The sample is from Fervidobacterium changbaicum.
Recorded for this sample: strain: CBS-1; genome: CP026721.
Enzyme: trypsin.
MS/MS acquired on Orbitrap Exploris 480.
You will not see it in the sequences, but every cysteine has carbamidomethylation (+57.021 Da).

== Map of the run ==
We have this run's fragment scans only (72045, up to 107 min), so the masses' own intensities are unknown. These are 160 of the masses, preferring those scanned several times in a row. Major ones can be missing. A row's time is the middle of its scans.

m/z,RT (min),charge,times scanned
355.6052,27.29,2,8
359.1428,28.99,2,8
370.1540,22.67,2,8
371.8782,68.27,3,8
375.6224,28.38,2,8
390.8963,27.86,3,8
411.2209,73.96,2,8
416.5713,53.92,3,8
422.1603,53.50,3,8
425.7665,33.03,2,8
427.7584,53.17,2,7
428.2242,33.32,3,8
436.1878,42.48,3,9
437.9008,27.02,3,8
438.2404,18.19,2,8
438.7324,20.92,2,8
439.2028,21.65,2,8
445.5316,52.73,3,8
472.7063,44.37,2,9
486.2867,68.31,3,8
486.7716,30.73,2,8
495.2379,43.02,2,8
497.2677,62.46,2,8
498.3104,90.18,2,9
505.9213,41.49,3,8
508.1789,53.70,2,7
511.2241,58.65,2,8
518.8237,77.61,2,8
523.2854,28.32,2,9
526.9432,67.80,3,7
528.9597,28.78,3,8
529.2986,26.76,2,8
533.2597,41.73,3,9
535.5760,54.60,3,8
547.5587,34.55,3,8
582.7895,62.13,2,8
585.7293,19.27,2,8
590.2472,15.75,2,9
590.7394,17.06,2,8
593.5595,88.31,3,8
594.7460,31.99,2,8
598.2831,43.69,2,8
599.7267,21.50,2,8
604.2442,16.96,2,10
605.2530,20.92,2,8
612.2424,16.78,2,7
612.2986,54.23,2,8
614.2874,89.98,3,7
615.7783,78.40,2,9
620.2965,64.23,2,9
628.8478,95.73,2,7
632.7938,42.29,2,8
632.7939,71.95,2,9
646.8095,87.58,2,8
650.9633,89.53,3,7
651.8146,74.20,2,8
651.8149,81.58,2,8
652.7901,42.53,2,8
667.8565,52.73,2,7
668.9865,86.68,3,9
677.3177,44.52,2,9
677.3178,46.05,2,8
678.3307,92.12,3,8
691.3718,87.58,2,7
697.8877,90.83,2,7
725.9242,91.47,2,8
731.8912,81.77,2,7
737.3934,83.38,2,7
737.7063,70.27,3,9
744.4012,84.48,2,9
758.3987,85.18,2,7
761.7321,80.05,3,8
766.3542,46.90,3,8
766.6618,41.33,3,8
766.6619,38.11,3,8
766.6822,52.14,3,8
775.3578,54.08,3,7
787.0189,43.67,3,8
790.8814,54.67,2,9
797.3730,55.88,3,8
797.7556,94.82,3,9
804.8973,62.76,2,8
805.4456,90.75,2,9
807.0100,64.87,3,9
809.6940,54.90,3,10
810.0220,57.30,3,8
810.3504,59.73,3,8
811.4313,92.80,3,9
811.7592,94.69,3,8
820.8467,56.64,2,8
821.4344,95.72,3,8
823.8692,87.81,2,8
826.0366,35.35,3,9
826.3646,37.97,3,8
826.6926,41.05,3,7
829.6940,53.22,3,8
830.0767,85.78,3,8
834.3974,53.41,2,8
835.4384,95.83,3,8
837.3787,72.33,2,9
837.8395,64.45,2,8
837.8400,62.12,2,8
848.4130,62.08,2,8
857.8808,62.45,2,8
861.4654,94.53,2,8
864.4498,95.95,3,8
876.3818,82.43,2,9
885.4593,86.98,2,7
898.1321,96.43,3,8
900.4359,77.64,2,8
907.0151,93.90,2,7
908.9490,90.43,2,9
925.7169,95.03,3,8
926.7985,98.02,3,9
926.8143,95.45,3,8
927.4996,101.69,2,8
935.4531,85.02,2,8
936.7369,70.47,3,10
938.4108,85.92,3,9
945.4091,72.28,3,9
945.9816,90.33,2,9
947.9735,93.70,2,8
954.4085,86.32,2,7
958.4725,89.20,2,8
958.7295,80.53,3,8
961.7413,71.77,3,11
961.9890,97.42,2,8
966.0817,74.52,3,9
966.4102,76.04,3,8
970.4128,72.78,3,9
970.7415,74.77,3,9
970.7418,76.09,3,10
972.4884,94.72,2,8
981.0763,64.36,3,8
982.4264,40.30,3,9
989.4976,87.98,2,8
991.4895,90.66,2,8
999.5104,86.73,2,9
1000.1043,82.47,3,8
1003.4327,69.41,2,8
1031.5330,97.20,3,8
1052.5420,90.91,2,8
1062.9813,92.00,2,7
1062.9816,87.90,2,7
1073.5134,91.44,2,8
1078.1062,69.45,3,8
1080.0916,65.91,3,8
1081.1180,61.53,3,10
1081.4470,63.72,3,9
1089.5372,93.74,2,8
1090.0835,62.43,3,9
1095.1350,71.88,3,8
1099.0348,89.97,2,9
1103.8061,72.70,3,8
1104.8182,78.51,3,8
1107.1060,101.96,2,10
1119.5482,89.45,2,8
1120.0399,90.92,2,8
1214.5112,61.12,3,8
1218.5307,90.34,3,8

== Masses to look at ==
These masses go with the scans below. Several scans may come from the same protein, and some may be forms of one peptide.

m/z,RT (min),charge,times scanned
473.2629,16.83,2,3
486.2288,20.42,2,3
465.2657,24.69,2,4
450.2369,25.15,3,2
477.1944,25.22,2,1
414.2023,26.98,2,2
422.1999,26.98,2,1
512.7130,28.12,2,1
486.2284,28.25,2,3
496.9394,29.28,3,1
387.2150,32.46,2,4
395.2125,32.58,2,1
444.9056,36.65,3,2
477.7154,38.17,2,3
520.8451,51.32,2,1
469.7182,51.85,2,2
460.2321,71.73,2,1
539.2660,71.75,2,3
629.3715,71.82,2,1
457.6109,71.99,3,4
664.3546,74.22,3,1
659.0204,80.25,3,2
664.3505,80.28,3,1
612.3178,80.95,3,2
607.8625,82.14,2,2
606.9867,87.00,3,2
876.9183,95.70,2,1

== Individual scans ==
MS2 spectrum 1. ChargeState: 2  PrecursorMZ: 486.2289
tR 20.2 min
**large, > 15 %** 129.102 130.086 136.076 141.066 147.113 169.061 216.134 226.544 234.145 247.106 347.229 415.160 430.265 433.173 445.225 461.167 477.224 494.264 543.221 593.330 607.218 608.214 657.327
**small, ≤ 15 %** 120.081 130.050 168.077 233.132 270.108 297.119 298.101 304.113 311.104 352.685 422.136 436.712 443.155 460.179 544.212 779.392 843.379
Peak annotations: 147.113 [y1], 234.145 [y2], 347.229 [y3], 494.264 [y4], 657.327 [y5], 129.102 [y1-H2O], 130.086 [y1-NH3], 216.134 [y2-H2O], 430.265 [y4-CH4SO], 593.330 [y5-CH4SO], 779.392 [y7-CH4SO], 168.077 [b2-H2O], 169.061 [b2-NH3], 297.119 [b3-H2O], 298.101 [b3-NH3], 460.179 [b4-H2O], 461.167 [b4-NH3], 607.218 [b5-H2O], 477.224 [precursor-H2O(2+)], 311.104 [internal YM[Oxidation]], 136.076 [Imm-Y]
Leading candidate: QGEYM[Oxidation]ISK
Estimated confidence: 99%
Alternative assignments: none
Protein: M42 family peptidase (CBS1_07220, A0AAE5XCM4)

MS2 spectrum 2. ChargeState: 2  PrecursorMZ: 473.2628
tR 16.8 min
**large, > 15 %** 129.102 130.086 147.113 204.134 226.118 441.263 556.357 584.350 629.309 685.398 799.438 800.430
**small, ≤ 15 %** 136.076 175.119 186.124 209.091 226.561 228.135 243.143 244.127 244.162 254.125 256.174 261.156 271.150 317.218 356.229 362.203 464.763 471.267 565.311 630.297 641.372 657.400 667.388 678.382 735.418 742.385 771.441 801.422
Peak annotations: 147.113 [y1], 204.134 [y2], 317.218 [y3], 256.174 [b2], 629.309 [b5], 742.385 [b6], 129.102 [y1-H2O], 130.086 [y1-NH3], 186.124 [y2-H2O], 565.311 [b5-CH4SO], 735.418 [b7-CH4SO], 441.263 [precursor-CH4SO(2+)]
Leading candidate: RVPM[Oxidation]ELGK
Estimated confidence: 99%
Alternative assignments: none
Protein: M42 family peptidase (CBS1_07220, A0AAE5XCM4)

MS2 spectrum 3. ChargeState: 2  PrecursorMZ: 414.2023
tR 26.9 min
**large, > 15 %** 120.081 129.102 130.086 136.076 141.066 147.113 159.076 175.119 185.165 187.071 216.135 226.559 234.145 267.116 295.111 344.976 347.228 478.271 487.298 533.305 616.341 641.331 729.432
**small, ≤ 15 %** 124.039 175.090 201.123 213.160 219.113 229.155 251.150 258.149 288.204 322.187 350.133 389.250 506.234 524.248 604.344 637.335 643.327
Relative to scan 1, this peptide measures about 144.05 Da lighter. Shared peaks include that scan's y1, y2 and y3.
Peak annotations: 147.113 [y1], 234.145 [y2], 347.228 [y3], 478.271 [y4], 641.331 [y5], 187.071 [b2], 350.133 [b3], 129.102 [y1-H2O], 130.086 [y1-NH3], 216.135 [y2-H2O], 159.076 [a2], 201.123 [internal IS], 267.116 [internal YM-CO], 295.111 [internal YM], 136.076 [Imm-Y]
Leading candidate: GEYMISK
Estimated confidence: 99%
Alternative assignments: none
Protein: M42 family peptidase (CBS1_07220, A0AAE5XCM4)

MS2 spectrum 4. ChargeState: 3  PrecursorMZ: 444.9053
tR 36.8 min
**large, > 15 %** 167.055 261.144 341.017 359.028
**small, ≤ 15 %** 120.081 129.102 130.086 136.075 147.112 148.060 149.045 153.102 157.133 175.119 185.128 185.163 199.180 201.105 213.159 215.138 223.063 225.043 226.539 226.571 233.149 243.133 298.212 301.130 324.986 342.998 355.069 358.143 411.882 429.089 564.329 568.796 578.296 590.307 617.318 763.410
Peak annotations: 147.112 [y1], 261.144 [y4(2+)], 578.296 [y5], 763.410 [y7], 568.796 [y10(2+)], 617.318 [y11(2+)], 411.882 [y11(3+)], 129.102 [y1-H2O], 130.086 [y1-NH3]
Leading candidate: VPMELGKGTCIK
Estimated confidence: 90%
Alternative assignments: none
Protein: M42 family peptidase (CBS1_07220, A0AAE5XCM4)

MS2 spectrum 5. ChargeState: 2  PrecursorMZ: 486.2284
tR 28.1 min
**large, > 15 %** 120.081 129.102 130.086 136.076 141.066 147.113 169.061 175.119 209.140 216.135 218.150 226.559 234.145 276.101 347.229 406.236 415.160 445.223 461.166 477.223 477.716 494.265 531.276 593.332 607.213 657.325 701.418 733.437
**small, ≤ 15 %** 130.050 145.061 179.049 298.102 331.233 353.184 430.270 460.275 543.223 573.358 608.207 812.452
The same precursor as scan 1, but 8 min later. The peaks in common include scan 1's y1, y2, y3, y4 and y5.
Peak annotations: 147.113 [y1], 234.145 [y2], 347.229 [y3], 494.265 [y4], 657.325 [y5], 129.102 [y1-H2O], 130.086 [y1-NH3], 216.135 [y2-H2O], 593.332 [y5-CH4SO], 169.061 [b2-NH3], 298.102 [b3-NH3], 461.166 [b4-NH3], 607.213 [b5-H2O], 608.207 [b5-NH3], 477.223 [precursor-H2O(2+)], 477.716 [precursor-NH3(2+)], 136.076 [Imm-Y]
Leading candidate: QGEYM[Oxidation]ISK
Estimated confidence: 99%
Alternative assignments: none
Protein: M42 family peptidase (CBS1_07220, A0AAE5XCM4)

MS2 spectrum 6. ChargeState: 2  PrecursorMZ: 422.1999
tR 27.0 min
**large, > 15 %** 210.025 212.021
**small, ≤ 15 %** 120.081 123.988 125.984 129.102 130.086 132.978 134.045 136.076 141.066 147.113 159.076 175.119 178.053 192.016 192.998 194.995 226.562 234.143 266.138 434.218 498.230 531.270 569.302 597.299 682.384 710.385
Peak annotations: 147.113 [y1], 234.143 [y2], 129.102 [y1-H2O], 130.086 [y1-NH3], 159.076 [a2], 136.076 [Imm-Y]
Leading candidate: GEYM[Oxidation]ISK
Estimated confidence: 40%
Alternative assignments: none
Protein: M42 family peptidase (CBS1_07220, A0AAE5XCM4), if the peptide is right

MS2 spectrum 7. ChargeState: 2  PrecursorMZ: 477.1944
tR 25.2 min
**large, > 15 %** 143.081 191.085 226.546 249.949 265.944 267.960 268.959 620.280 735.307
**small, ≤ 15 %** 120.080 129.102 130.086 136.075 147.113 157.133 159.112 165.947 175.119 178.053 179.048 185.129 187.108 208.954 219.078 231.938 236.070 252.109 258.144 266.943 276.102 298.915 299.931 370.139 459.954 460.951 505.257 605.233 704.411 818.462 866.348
Peak annotations: 179.048 [y1], 236.070 [y2], 505.257 [y4], 620.280 [y5], 735.307 [y6], 866.348 [y7], 219.078 [b2], 605.233 [b5], 191.085 [a2]
Leading candidate: SMDDRIGC
Estimated confidence: 99%
Alternative assignments: none
Protein: M42 family peptidase (CBS1_07220, A0AAE5XCM4)

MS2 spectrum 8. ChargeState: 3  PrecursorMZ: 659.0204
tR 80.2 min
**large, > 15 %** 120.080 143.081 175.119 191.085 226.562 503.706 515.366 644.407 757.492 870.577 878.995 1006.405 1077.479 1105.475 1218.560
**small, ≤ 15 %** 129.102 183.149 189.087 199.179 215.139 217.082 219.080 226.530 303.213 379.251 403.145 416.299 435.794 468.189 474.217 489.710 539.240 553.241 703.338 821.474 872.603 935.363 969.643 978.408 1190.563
Peak annotations: 175.119 [y1], 303.213 [y2], 416.299 [y3], 515.366 [y4], 644.407 [y5], 757.492 [y6], 379.251 [y6(2+)], 870.577 [y7], 435.794 [y7(2+)], 969.643 [y8], 821.474 [y14(2+)], 878.995 [y15(2+)], 219.080 [b2], 935.363 [b8], 468.189 [b8(2+)], 1006.405 [b9], 503.706 [b9(2+)], 1105.475 [b10], 553.241 [b10(2+)], 1218.560 [b11], 191.085 [a2], 978.408 [a9], 1077.479 [a10], 1190.563 [a11]
Leading candidate: SMDDRIGCAVIIEVLKR
Estimated confidence: 99%
Alternative assignments: none
Protein: M42 family peptidase (CBS1_07220, A0AAE5XCM4)

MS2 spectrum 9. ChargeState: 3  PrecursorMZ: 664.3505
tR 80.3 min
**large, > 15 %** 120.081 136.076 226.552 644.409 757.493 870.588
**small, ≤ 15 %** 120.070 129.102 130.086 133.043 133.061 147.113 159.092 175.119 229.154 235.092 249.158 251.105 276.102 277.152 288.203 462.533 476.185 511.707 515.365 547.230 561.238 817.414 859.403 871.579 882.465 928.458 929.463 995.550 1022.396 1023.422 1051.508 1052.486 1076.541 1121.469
Against scan 8, the neutral mass is about 15.99 Da heavier. The peaks in common include that scan's y1, y4, y5 and y6. Shifted by that mass, divided by the ion's charge: scan 8's b8(2+) to 476.185, b9 to 1022.396, b9(2+) to 511.707, b10 to 1121.469, b10(2+) to 561.238.
Peak annotations: 175.119 [y1], 515.365 [y4], 644.409 [y5], 757.493 [y6], 476.185 [b8(2+)], 1022.396 [b9], 511.707 [b9(2+)], 1121.469 [b10], 561.238 [b10(2+)], 133.043 [Imm-C(cam)]
Leading candidate: SM[Oxidation]DDRIGCAVIIEVLKR
Estimated confidence: 90%
Alternative assignments: none
Protein: M42 family peptidase (CBS1_07220, A0AAE5XCM4)

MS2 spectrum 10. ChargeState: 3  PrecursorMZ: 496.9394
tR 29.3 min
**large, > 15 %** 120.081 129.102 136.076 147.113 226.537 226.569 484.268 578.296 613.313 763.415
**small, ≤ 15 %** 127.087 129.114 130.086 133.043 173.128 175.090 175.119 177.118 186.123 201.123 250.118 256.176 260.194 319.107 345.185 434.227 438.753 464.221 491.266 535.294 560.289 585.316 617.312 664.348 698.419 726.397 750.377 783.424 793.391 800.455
Against scan 4, this peptide measures about 156.10 Da heavier. Shared peaks include scan 4's y1, y5, y7 and y11(2+).
Peak annotations: 147.113 [y1], 260.194 [y2], 578.296 [y5], 763.415 [y7], 438.753 [y8(2+)], 617.312 [y11(2+)], 256.176 [b2], 177.118 [b3(2+)], 484.268 [b4], 613.313 [b5], 726.397 [b6], 783.424 [b7], 535.294 [b10(2+)], 129.102 [y1-H2O], 130.086 [y1-NH3], 560.289 [y5-H2O], 345.185 [y6-NH3(2+)], 120.081 [b2-NH3(2+)], 129.114 [a1], 585.316 [a5], 491.266 [precursor-NH3(3+)], 186.123 [internal GK], 319.107 [internal GTC], 133.043 [Imm-C(cam)]
Leading candidate: RVPMELGKGTCIK
Estimated confidence: 99%
Alternative assignments: none
Protein: M42 family peptidase (CBS1_07220, A0AAE5XCM4)

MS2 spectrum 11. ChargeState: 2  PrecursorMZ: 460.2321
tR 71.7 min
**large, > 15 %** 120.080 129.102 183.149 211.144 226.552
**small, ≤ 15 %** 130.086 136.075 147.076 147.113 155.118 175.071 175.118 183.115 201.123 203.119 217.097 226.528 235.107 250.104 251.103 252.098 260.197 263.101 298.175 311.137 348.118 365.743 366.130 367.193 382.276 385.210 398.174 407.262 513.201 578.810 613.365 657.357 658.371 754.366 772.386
Peak annotations: 147.113 [y1], 260.197 [y2], 407.262 [y3], 657.357 [y5], 772.386 [y6], 263.101 [b2], 513.201 [b4], 129.102 [y1-H2O], 130.086 [y1-NH3], 754.366 [y6-H2O], 235.107 [a2], 251.103 [internal SY], 311.137 [internal YF], 348.118 [internal DSY-H2O], 366.130 [internal DSY], 398.174 [internal SYF], 120.080 [Imm-F], 136.075 [Imm-Y]
Leading candidate: FDSYFIK
Estimated confidence: 98%
Alternative assignments: none
Protein: M42 family peptidase (CBS1_07220, A0AAE5XCM4)

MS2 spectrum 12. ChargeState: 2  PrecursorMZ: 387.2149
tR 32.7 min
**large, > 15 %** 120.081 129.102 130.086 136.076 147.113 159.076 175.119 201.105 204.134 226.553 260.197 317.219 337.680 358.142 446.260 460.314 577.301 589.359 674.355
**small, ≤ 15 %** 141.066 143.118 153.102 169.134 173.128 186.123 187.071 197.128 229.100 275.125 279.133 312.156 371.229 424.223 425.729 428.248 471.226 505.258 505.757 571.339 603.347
Relative to scan 4, this peptide measures about 559.28 Da lighter. Shared peaks include scan 4's y1. Shifted by that mass, divided by the ion's charge: that scan's y7 to 204.134 (y2 here), y11(2+) to 337.680 (y6(2+) here).
Peak annotations: 147.113 [y1], 204.134 [y2], 317.219 [y3], 446.260 [y4], 577.301 [y5], 674.355 [y6], 337.680 [y6(2+)], 197.128 [b2], 129.102 [y1-H2O], 130.086 [y1-NH3], 186.123 [y2-H2O], 428.248 [y4-H2O], 169.134 [a2], 201.105 [internal PM-CO], 229.100 [internal PM], 358.142 [internal PME], 471.226 [internal PMEL]
Leading candidate: VPMELGK
Estimated confidence: 99%
Alternative assignments: none
Protein: M42 family peptidase (CBS1_07220, A0AAE5XCM4)

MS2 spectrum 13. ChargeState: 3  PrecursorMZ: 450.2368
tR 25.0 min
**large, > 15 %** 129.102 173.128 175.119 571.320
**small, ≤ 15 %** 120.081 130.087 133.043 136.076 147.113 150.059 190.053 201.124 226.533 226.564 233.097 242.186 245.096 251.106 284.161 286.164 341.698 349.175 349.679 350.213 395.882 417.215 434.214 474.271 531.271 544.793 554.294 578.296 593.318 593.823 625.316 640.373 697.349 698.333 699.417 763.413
Relative to scan 4, the neutral mass is about 15.99 Da heavier. Recurring here: scan 4's y1, y5 and y7. Moved by the same mass, divided by the ion's charge: scan 4's y11(2+) to 625.316, y11(3+) to 417.215.
Peak annotations: 147.113 [y1], 578.296 [y5], 763.413 [y7], 625.316 [y11(2+)], 417.215 [y11(3+)], 129.102 [y1-H2O], 130.087 [y1-NH3], 242.186 [y2-H2O], 593.318 [y11-CH4SO(2+)], 133.043 [Imm-C(cam)], 593.823 [y11-CH4SO(2+) iso1]
Leading candidate: VPM[Oxidation]ELGKGTCIK
Estimated confidence: 90%
Alternative assignments: none
Protein: M42 family peptidase (CBS1_07220, A0AAE5XCM4)

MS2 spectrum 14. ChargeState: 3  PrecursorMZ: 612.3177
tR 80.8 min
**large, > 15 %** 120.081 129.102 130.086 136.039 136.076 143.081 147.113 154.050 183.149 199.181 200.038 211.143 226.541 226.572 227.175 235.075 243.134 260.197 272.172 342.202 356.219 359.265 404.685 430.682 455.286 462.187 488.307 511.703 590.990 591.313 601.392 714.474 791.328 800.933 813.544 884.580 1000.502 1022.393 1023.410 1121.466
Against scan 9, the neutral mass is about 156.10 Da lighter. Shared peaks include scan 9's b9, b9(2+) and b10. Shifted by that mass: scan 9's y4 to 359.265 (y3 here), y5 to 488.307 (y4 here), y6 to 601.392 (y5 here).
Peak annotations: 147.113 [y1], 260.197 [y2], 359.265 [y3], 488.307 [y4], 601.392 [y5], 714.474 [y6], 813.544 [y7], 884.580 [y8], 800.933 [y14(2+)], 235.075 [b2], 791.328 [b7], 1022.393 [b9], 511.703 [b9(2+)], 1121.466 [b10], 129.102 [y1-H2O], 130.086 [y1-NH3], 199.181 [internal II-CO], 227.175 [internal II], 243.134 [internal IE], 342.202 [internal IEV], 356.219 [internal IIE], 455.286 [internal VIIE]
Leading candidate: SM[Oxidation]DDRIGCAVIIEVLK
Estimated confidence: 99%
Alternative assignments: none
Protein: M42 family peptidase (CBS1_07220, A0AAE5XCM4)

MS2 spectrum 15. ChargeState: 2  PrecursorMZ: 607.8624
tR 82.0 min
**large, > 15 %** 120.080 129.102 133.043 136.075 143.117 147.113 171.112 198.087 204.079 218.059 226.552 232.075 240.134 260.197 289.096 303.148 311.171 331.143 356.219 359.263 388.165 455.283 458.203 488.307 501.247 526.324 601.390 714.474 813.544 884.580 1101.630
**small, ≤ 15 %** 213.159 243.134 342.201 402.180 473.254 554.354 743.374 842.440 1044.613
Against scan 14, the neutral mass is about 620.22 Da lighter. The peaks in common include scan 14's y1, y2, y3, y4, y5, y6, y7 and y8. Shifted by that mass: that scan's b7 to 171.112 (b2 here), b9 to 402.180 (b4 here), b10 to 501.247 (b5 here).
Peak annotations: 147.113 [y1], 260.197 [y2], 359.263 [y3], 488.307 [y4], 601.390 [y5], 714.474 [y6], 813.544 [y7], 884.580 [y8], 1044.613 [y9], 1101.630 [y10], 171.112 [b2], 331.143 [b3], 402.180 [b4], 501.247 [b5], 129.102 [y1-H2O], 143.117 [a2], 303.148 [a3], 473.254 [a5], 204.079 [internal CA-CO], 213.159 [internal VI], 218.059 [internal GC], 232.075 [internal CA], 243.134 [internal IE], 289.096 [internal GCA], 342.201 [internal IEV], 356.219 [internal IIE], 388.165 [internal GCAV], 455.283 [internal VIIE], 133.043 [Imm-C(cam)]
Leading candidate: IGCAVIIEVLK
Estimated confidence: 99%
Alternative assignments: none
Protein: M42 family peptidase (CBS1_07220, A0AAE5XCM4)

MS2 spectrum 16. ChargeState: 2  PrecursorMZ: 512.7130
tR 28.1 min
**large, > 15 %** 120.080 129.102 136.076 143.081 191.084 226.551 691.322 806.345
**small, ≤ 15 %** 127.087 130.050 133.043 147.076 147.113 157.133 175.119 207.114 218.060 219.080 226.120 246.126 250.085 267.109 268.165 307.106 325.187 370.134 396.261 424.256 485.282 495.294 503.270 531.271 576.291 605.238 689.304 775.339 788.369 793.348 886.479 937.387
Relative to scan 7, the neutral mass is about 71.04 Da heavier. Shared peaks include scan 7's b2 and b5. Moved by the same mass: that scan's y1 to 250.085 (y2 here), y2 to 307.106 (y3 here), y4 to 576.291 (y5 here), y5 to 691.322 (y6 here), y6 to 806.345 (y7 here).
Peak annotations: 250.085 [y2], 307.106 [y3], 576.291 [y5], 691.322 [y6], 806.345 [y7], 937.387 [y8], 219.080 [b2], 605.238 [b5], 775.339 [b7], 191.084 [a2], 218.060 [internal GC], 133.043 [Imm-C(cam)]
Leading candidate: SMDDRIGCA
Estimated confidence: 99%
Alternative assignments: none
Protein: M42 family peptidase (CBS1_07220, A0AAE5XCM4)

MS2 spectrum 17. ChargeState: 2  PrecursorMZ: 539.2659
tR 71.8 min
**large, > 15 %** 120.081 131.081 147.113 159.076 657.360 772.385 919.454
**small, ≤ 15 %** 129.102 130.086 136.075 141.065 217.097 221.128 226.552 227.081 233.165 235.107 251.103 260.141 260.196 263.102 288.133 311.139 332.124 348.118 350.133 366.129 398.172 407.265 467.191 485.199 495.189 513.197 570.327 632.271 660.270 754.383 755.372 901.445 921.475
Compared with scan 11, this peptide measures about 158.07 Da heavier. Shared peaks include scan 11's y1, y2, y3, y5 and y6.
Peak annotations: 147.113 [y1], 260.196 [y2], 407.265 [y3], 570.327 [y4], 657.360 [y5], 772.385 [y6], 919.454 [y7], 159.076 [b2], 129.102 [y1-H2O], 130.086 [y1-NH3], 901.445 [y7-H2O], 141.065 [b2-H2O], 288.133 [b3-H2O], 131.081 [a2], 235.107 [internal FD-CO], 251.103 [internal SY], 263.102 [internal FD], 311.139 [internal YF], 332.124 [internal FDS-H2O], 348.118 [internal DSY-H2O], 350.133 [internal FDS], 366.129 [internal DSY], 398.172 [internal SYF], 513.197 [internal FDSY], 120.081 [Imm-F], 136.075 [Imm-Y]
Leading candidate: GTFDSYFIK
Estimated confidence: 99%
Alternative assignments: none
Protein: M42 family peptidase (CBS1_07220, A0AAE5XCM4)

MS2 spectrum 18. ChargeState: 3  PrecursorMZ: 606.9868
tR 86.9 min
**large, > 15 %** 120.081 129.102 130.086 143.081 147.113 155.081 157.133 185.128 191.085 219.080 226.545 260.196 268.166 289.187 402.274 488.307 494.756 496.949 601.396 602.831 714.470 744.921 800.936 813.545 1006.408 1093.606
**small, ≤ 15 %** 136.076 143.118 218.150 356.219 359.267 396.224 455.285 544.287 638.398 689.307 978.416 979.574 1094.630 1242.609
Relative to scan 14, the neutral mass is about 15.99 Da lighter. The peaks in common include that scan's y1, y2, y3, y4, y5, y6, y7 and y14(2+). Moved by the same mass: that scan's b2 to 219.080, b9 to 1006.408.
Peak annotations: 147.113 [y1], 260.196 [y2], 359.267 [y3], 488.307 [y4], 601.396 [y5], 714.470 [y6], 813.545 [y7], 800.936 [y14(2+)], 219.080 [b2], 1006.408 [b9], 129.102 [y1-H2O], 130.086 [y1-NH3], 191.085 [a2], 978.416 [a9], 356.219 [internal IIE], 455.285 [internal VIIE]
Leading candidate: SMDDRIGCAVIIEVLK
Estimated confidence: 99%
Alternative assignments: none
Protein: M42 family peptidase (CBS1_07220, A0AAE5XCM4)
Looks chimeric with: AIFPGIQGGPLMHVIAAK (3+), giving 185.128 [b2], 218.150 [y2], 289.187 [y3], 402.274 [y4], 638.398 [y6], 979.574 [y9]

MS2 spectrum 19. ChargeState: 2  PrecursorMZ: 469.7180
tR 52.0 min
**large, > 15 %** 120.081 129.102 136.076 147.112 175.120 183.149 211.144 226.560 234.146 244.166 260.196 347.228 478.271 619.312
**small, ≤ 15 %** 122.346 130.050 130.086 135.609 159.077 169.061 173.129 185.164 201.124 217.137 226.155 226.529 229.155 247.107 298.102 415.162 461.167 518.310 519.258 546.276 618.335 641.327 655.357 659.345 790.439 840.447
Against scan 5, the neutral mass is about 33.02 Da lighter. Shared peaks include that scan's y1, y2 and y3.
Peak annotations: 147.112 [y1], 234.146 [y2], 347.228 [y3], 478.271 [y4], 641.327 [y5], 169.061 [b2], 298.102 [b3], 461.167 [b4], 129.102 [y1-H2O], 130.086 [y1-NH3], 136.076 [Imm-Y]
Leading candidate: [Gln->pyro-Glu]-QGEYMISK
Estimated confidence: 99%
Alternative assignments: none
Protein: M42 family peptidase (CBS1_07220, A0AAE5XCM4)

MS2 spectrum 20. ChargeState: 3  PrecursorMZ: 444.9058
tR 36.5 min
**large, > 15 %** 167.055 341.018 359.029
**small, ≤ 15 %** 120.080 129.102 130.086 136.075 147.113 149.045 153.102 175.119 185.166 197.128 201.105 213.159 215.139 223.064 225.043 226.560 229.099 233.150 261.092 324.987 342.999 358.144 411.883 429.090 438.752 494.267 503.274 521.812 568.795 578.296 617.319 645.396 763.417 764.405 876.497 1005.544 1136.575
The same precursor as scan 4 and at about the same time. The peaks in common include that scan's y1, y5, y7, y10(2+), y11(2+) and y11(3+).
Peak annotations: 147.113 [y1], 578.296 [y5], 763.417 [y7], 876.497 [y8], 438.752 [y8(2+)], 1005.544 [y9], 503.274 [y9(2+)], 1136.575 [y10], 568.795 [y10(2+)], 617.319 [y11(2+)], 411.883 [y11(3+)], 197.128 [b2], 129.102 [y1-H2O], 130.086 [y1-NH3], 494.267 [y9-H2O(2+)]
Leading candidate: VPMELGKGTCIK
Estimated confidence: 99%
Alternative assignments: none
Protein: M42 family peptidase (CBS1_07220, A0AAE5XCM4)

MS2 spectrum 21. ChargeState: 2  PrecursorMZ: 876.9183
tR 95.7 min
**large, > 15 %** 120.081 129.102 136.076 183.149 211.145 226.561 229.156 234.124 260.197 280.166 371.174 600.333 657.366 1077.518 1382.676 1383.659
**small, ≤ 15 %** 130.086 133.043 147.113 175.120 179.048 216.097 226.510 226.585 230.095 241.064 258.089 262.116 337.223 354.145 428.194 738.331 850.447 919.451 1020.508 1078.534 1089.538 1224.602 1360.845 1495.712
Against scan 17, this peptide measures about 675.30 Da heavier. Recurring here: scan 17's y1, y2, y5 and y7.
Peak annotations: 147.113 [y1], 260.197 [y2], 657.366 [y5], 919.451 [y7], 1020.508 [y8], 1077.518 [y9], 1224.602 [y10], 1382.676 [y12], 258.089 [b2], 371.174 [b3], 428.194 [b4], 129.102 [y1-H2O], 130.086 [y1-NH3], 133.043 [a1], 230.095 [a2], 183.149 [internal PI-CO], 211.145 [internal PI], 120.081 [Imm-F], 136.076 [Imm-Y]
Leading candidate: CPIGTFGTFDSYFIK
Estimated confidence: 99%
Alternative assignments: none
Protein: M42 family peptidase (CBS1_07220, A0AAE5XCM4)

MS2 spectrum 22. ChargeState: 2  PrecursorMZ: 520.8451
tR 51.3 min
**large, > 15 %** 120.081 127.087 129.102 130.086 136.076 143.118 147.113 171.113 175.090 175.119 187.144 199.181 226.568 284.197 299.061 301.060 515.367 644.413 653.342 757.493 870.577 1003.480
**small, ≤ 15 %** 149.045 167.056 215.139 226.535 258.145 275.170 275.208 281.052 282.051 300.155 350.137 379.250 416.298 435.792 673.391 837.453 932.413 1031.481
Against scan 8, the neutral mass is about 934.36 Da lighter. The peaks in common include that scan's y1, y3, y4, y5, y6, y6(2+), y7 and y7(2+). Shifted by that mass: that scan's b10 to 171.113 (b2 here), b11 to 284.197 (b3 here).
Peak annotations: 175.119 [y1], 416.298 [y3], 515.367 [y4], 644.413 [y5], 757.493 [y6], 379.250 [y6(2+)], 870.577 [y7], 435.792 [y7(2+)], 171.113 [b2], 284.197 [b3], 143.118 [a2]
Leading candidate: AVIIEVLKR
Estimated confidence: 99%
Alternative assignments: none
Protein: M42 family peptidase (CBS1_07220, A0AAE5XCM4)

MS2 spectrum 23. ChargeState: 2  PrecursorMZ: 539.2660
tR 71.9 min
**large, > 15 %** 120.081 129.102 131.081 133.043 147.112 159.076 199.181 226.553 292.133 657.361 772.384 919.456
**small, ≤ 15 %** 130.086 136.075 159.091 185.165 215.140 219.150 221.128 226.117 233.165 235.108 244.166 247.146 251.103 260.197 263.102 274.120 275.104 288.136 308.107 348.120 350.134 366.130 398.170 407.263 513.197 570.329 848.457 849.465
Same precursor as scan 17 and at about the same time. The peaks in common include that scan's b2, y1, y2, y3, y4, y5, y6 and y7.
Peak annotations: 147.112 [y1], 260.197 [y2], 407.263 [y3], 570.329 [y4], 657.361 [y5], 772.384 [y6], 919.456 [y7], 159.076 [b2], 129.102 [y1-H2O], 130.086 [y1-NH3], 288.136 [b3-H2O], 131.081 [a2], 235.108 [internal FD-CO], 251.103 [internal SY], 263.102 [internal FD], 348.120 [internal DSY-H2O], 350.134 [internal FDS], 366.130 [internal DSY], 398.170 [internal SYF], 513.197 [internal FDSY], 120.081 [Imm-F], 136.075 [Imm-Y]
Leading candidate: GTFDSYFIK
Estimated confidence: 99%
Alternative assignments: none
Protein: M42 family peptidase (CBS1_07220, A0AAE5XCM4)

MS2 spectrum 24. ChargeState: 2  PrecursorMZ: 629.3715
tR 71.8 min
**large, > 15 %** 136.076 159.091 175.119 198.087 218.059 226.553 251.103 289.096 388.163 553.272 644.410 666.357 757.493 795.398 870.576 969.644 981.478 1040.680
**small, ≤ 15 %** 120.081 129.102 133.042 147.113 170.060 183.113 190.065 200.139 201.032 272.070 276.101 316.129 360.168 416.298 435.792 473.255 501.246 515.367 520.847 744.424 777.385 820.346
Against scan 22, the neutral mass is about 217.05 Da heavier. Shared peaks include scan 22's y1, y3, y4, y5, y6, y7 and y7(2+). Shifted by that mass: scan 22's b2 to 388.163 (b4 here), b3 to 501.246 (b5 here).
Peak annotations: 175.119 [y1], 416.298 [y3], 515.367 [y4], 644.410 [y5], 757.493 [y6], 870.576 [y7], 435.792 [y7(2+)], 969.644 [y8], 1040.680 [y9], 520.847 [y9(2+)], 218.059 [b2], 289.096 [b3], 388.163 [b4], 501.246 [b5], 190.065 [a2], 360.168 [a4], 473.255 [a5], 133.042 [Imm-C(cam)]
Leading candidate: GCAVIIEVLKR
Estimated confidence: 99%
Alternative assignments: none
Protein: M42 family peptidase (CBS1_07220, A0AAE5XCM4)

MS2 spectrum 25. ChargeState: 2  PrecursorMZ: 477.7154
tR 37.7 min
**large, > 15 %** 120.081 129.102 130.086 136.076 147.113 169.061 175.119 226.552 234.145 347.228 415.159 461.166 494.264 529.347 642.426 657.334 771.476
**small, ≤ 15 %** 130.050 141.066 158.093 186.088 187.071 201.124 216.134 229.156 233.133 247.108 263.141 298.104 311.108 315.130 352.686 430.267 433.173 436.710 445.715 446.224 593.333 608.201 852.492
Compared with scan 19, the neutral mass is about 15.99 Da heavier. The peaks in common include that scan's b2, b3, b4, y1, y2 and y3. Moved by the same mass: scan 19's y4 to 494.264.
Peak annotations: 147.113 [y1], 234.145 [y2], 347.228 [y3], 494.264 [y4], 169.061 [b2], 298.104 [b3], 461.166 [b4], 608.201 [b5], 129.102 [y1-H2O], 130.086 [y1-NH3], 216.134 [y2-H2O], 430.267 [y4-CH4SO], 593.333 [y5-CH4SO], 141.066 [a2], 433.173 [a4], 445.715 [precursor-CH4SO(2+)], 187.071 [internal GE], 201.124 [internal IS], 311.108 [internal YM[Oxidation]], 136.076 [Imm-Y]
Leading candidate: [Gln->pyro-Glu]-QGEYM[Oxidation]ISK
Estimated confidence: 99%
Alternative assignments: none
Protein: M42 family peptidase (CBS1_07220, A0AAE5XCM4)

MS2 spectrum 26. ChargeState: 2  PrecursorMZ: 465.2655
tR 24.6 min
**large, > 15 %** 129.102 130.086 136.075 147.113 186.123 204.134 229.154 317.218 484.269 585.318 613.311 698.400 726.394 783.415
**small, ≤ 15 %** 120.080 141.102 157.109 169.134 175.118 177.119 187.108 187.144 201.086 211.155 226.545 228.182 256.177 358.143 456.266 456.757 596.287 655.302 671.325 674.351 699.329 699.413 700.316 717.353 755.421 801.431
Against scan 2, this peptide measures about 15.99 Da lighter. The peaks in common include scan 2's b2, y1, y2 and y3. Moved by the same mass: scan 2's b5 to 613.311, b6 to 726.394.
Peak annotations: 147.113 [y1], 204.134 [y2], 317.218 [y3], 674.351 [y6], 256.177 [b2], 484.269 [b4], 613.311 [b5], 726.394 [b6], 783.415 [b7], 129.102 [y1-H2O], 130.086 [y1-NH3], 186.123 [y2-H2O], 187.108 [y2-NH3], 596.287 [b5-NH3], 228.182 [a2], 585.318 [a5], 698.400 [a6], 755.421 [a7], 358.143 [internal PME]
Leading candidate: RVPMELGK
Estimated confidence: 99%
Alternative assignments: none
Protein: M42 family peptidase (CBS1_07220, A0AAE5XCM4)

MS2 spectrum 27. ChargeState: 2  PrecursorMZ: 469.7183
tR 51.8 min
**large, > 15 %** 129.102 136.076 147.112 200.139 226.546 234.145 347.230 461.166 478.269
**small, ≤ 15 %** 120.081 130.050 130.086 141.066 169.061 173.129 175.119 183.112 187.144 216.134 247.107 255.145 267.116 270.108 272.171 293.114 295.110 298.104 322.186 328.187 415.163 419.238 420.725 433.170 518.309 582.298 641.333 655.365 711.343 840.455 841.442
The same precursor as scan 19 and at about the same time. The peaks in common include that scan's b2, b3, b4, y1, y2, y3, y4 and y5.
Peak annotations: 147.112 [y1], 234.145 [y2], 347.230 [y3], 478.269 [y4], 641.333 [y5], 169.061 [b2], 298.104 [b3], 461.166 [b4], 129.102 [y1-H2O], 130.086 [y1-NH3], 216.134 [y2-H2O], 141.066 [a2], 270.108 [a3], 433.170 [a4], 267.116 [internal YM-CO], 293.114 [internal EY], 295.110 [internal YM], 136.076 [Imm-Y]
Leading candidate: [Gln->pyro-Glu]-QGEYMISK
Estimated confidence: 99%
Alternative assignments: none
Protein: M42 family peptidase (CBS1_07220, A0AAE5XCM4)

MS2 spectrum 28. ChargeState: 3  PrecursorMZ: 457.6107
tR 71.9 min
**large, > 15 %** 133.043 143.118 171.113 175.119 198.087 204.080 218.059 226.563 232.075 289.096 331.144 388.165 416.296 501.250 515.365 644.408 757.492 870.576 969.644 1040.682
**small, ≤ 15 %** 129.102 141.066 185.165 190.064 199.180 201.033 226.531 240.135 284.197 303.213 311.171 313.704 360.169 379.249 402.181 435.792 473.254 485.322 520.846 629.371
Compared with scan 24, this peptide measures about 113.08 Da heavier. The peaks in common include that scan's y4, y5, y6, y7, y7(2+), y8, y9 and y9(2+). Shifted by that mass: scan 24's b2 to 331.144 (b3 here), b3 to 402.181 (b4 here), b4 to 501.250 (b5 here).
Peak annotations: 175.119 [y1], 303.213 [y2], 416.296 [y3], 515.365 [y4], 644.408 [y5], 757.492 [y6], 379.249 [y6(2+)], 870.576 [y7], 435.792 [y7(2+)], 969.644 [y8], 485.322 [y8(2+)], 1040.682 [y9], 520.846 [y9(2+)], 629.371 [y11(2+)], 171.113 [b2], 331.144 [b3], 402.181 [b4], 501.250 [b5], 313.704 [y5-H2O(2+)], 143.118 [a2], 473.254 [a5], 190.064 [internal GC-CO], 204.080 [internal CA-CO], 218.059 [internal GC], 232.075 [internal CA], 284.197 [internal AVI], 289.096 [internal GCA], 388.165 [internal GCAV], 133.043 [Imm-C(cam)]
Leading candidate: IGCAVIIEVLKR
Estimated confidence: 99%
Alternative assignments: none
Protein: M42 family peptidase (CBS1_07220, A0AAE5XCM4)

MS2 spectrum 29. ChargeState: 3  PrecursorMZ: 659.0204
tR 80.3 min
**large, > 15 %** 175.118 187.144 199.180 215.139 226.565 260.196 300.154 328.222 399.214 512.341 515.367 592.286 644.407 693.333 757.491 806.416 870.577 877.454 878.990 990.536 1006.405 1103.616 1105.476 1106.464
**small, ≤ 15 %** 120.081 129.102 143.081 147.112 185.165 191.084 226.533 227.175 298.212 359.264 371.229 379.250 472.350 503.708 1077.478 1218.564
Same precursor as scan 8 and at about the same time. The peaks in common include that scan's b11, y1, y4, y5, y6, y6(2+), y7 and y15(2+).
Peak annotations: 175.118 [y1], 515.367 [y4], 644.407 [y5], 757.491 [y6], 379.250 [y6(2+)], 870.577 [y7], 878.990 [y15(2+)], 1006.405 [b9], 503.708 [b9(2+)], 1105.476 [b10], 1218.564 [b11], 191.084 [a2], 1077.478 [a10]
Leading candidate: SMDDRIGCAVIIEVLKR
Estimated confidence: 90%
Alternative assignments: none
Protein: M42 family peptidase (CBS1_07220, A0AAE5XCM4)

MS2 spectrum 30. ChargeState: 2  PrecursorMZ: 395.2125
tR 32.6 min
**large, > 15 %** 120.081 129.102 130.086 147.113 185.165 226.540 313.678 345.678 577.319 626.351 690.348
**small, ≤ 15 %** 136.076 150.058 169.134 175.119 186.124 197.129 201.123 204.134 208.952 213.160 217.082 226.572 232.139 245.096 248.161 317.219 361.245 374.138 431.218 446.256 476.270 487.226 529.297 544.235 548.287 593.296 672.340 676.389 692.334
Relative to scan 12, the neutral mass is about 16.00 Da heavier. The peaks in common include scan 12's b2, y1, y2, y3 and y4. Shifted by that mass, divided by the ion's charge: scan 12's y5 to 593.296, y6 to 690.348, y6(2+) to 345.678.
Peak annotations: 147.113 [y1], 204.134 [y2], 317.219 [y3], 446.256 [y4], 593.296 [y5], 690.348 [y6], 345.678 [y6(2+)], 197.129 [b2], 129.102 [y1-H2O], 130.086 [y1-NH3], 186.124 [y2-H2O], 529.297 [y5-CH4SO], 626.351 [y6-CH4SO], 672.340 [y6-H2O], 313.678 [y6-CH4SO(2+)], 169.134 [a2], 374.138 [internal PM[Oxidation]E]
Leading candidate: VPM[Oxidation]ELGK
Estimated confidence: 99%
Alternative assignments: none
Protein: M42 family peptidase (CBS1_07220, A0AAE5XCM4)

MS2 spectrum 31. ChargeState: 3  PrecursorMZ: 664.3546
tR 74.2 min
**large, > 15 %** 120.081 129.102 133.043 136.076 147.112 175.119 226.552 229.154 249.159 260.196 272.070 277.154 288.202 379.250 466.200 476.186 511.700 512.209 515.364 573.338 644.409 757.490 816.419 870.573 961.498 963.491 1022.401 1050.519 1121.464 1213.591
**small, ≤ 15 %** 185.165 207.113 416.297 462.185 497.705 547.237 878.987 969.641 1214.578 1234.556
Same precursor as scan 9, but 6 min earlier. Shared peaks include scan 9's b8(2+), b9, b9(2+), b10, y1, y4, y5 and y6.
Peak annotations: 175.119 [y1], 416.297 [y3], 515.364 [y4], 644.409 [y5], 757.490 [y6], 379.250 [y6(2+)], 870.573 [y7], 969.641 [y8], 878.987 [y15(2+)], 476.186 [b8(2+)], 1022.401 [b9], 511.700 [b9(2+)], 1121.464 [b10], 1234.556 [b11], 133.043 [Imm-C(cam)]
Leading candidate: SM[Oxidation]DDRIGCAVIIEVLKR
Estimated confidence: 99%
Alternative assignments: none
Protein: M42 family peptidase (CBS1_07220, A0AAE5XCM4)

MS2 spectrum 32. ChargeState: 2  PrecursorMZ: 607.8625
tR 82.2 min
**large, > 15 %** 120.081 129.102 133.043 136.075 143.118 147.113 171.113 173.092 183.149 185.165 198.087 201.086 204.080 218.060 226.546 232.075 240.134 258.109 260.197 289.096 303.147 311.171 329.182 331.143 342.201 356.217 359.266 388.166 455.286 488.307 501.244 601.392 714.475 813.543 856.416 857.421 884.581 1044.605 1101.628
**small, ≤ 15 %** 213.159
The same precursor as scan 15 and at about the same time. Shared peaks include scan 15's y3, y4, y5, y6, y7, y8, y9 and y10.
Peak annotations: 147.113 [y1], 260.197 [y2], 359.266 [y3], 488.307 [y4], 601.392 [y5], 714.475 [y6], 813.543 [y7], 884.581 [y8], 1044.605 [y9], 1101.628 [y10], 171.113 [b2], 331.143 [b3], 501.244 [b5], 129.102 [y1-H2O], 143.118 [a2], 303.147 [a3], 185.165 [internal VI-CO], 204.080 [internal CA-CO], 213.159 [internal VI], 218.060 [internal GC], 232.075 [internal CA], 289.096 [internal GCA], 342.201 [internal IEV], 356.217 [internal IIE], 388.166 [internal GCAV], 455.286 [internal VIIE], 133.043 [Imm-C(cam)]
Leading candidate: IGCAVIIEVLK
Estimated confidence: 99%
Alternative assignments: none
Protein: M42 family peptidase (CBS1_07220, A0AAE5XCM4)

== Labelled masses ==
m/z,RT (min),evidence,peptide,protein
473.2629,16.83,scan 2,RVPM[Oxidation]ELGK,M42 family peptidase (A0AAE5XCM4)
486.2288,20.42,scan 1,QGEYM[Oxidation]ISK,M42 family peptidase (A0AAE5XCM4)
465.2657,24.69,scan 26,RVPMELGK,M42 family peptidase (A0AAE5XCM4)
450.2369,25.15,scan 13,VPM[Oxidation]ELGKGTCIK,M42 family peptidase (A0AAE5XCM4)
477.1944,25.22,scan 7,SMDDRIGC,M42 family peptidase (A0AAE5XCM4)
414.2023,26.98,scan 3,GEYMISK,M42 family peptidase (A0AAE5XCM4)
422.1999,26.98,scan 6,GEYM[Oxidation]ISK (only a guess),"M42 family peptidase (A0AAE5XCM4), if the peptide is right"
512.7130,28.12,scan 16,SMDDRIGCA,M42 family peptidase (A0AAE5XCM4)
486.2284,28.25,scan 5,QGEYM[Oxidation]ISK,M42 family peptidase (A0AAE5XCM4)
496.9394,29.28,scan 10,RVPMELGKGTCIK,M42 family peptidase (A0AAE5XCM4)
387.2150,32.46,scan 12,VPMELGK,M42 family peptidase (A0AAE5XCM4)
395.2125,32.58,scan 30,VPM[Oxidation]ELGK,M42 family peptidase (A0AAE5XCM4)
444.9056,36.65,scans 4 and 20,VPMELGKGTCIK,M42 family peptidase (A0AAE5XCM4)
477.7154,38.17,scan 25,[Gln->pyro-Glu]-QGEYM[Oxidation]ISK,M42 family peptidase (A0AAE5XCM4)
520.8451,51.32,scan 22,AVIIEVLKR,M42 family peptidase (A0AAE5XCM4)
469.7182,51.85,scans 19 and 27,[Gln->pyro-Glu]-QGEYMISK,M42 family peptidase (A0AAE5XCM4)
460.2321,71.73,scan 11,FDSYFIK,M42 family peptidase (A0AAE5XCM4)
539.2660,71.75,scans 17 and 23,GTFDSYFIK,M42 family peptidase (A0AAE5XCM4)
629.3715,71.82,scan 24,GCAVIIEVLKR,M42 family peptidase (A0AAE5XCM4)
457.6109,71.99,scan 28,IGCAVIIEVLKR,M42 family peptidase (A0AAE5XCM4)
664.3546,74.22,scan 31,SM[Oxidation]DDRIGCAVIIEVLKR,M42 family peptidase (A0AAE5XCM4)
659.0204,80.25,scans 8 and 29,SMDDRIGCAVIIEVLKR,M42 family peptidase (A0AAE5XCM4)
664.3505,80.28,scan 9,SM[Oxidation]DDRIGCAVIIEVLKR,M42 family peptidase (A0AAE5XCM4)
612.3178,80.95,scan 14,SM[Oxidation]DDRIGCAVIIEVLK,M42 family peptidase (A0AAE5XCM4)
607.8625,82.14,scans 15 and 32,IGCAVIIEVLK,M42 family peptidase (A0AAE5XCM4)
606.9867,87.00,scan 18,SMDDRIGCAVIIEVLK,M42 family peptidase (A0AAE5XCM4)
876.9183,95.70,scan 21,CPIGTFGTFDSYFIK,M42 family peptidase (A0AAE5XCM4)

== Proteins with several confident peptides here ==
- Scans 1, 2, 3, 4, 5, 7, 8, 9, 10, 11, 12, 13, 14, 15, 16, 17, 18, 19, 20, 21, 22, 23, 24, 25, 26, 27, 28, 29, 30, 31 and 32: 17 peptides of M42 family peptidase (CBS1_07220, A0AAE5XCM4). These scans cover residues 143-182 and 234-246 of its 334 residues. Scan 6 may belong here too.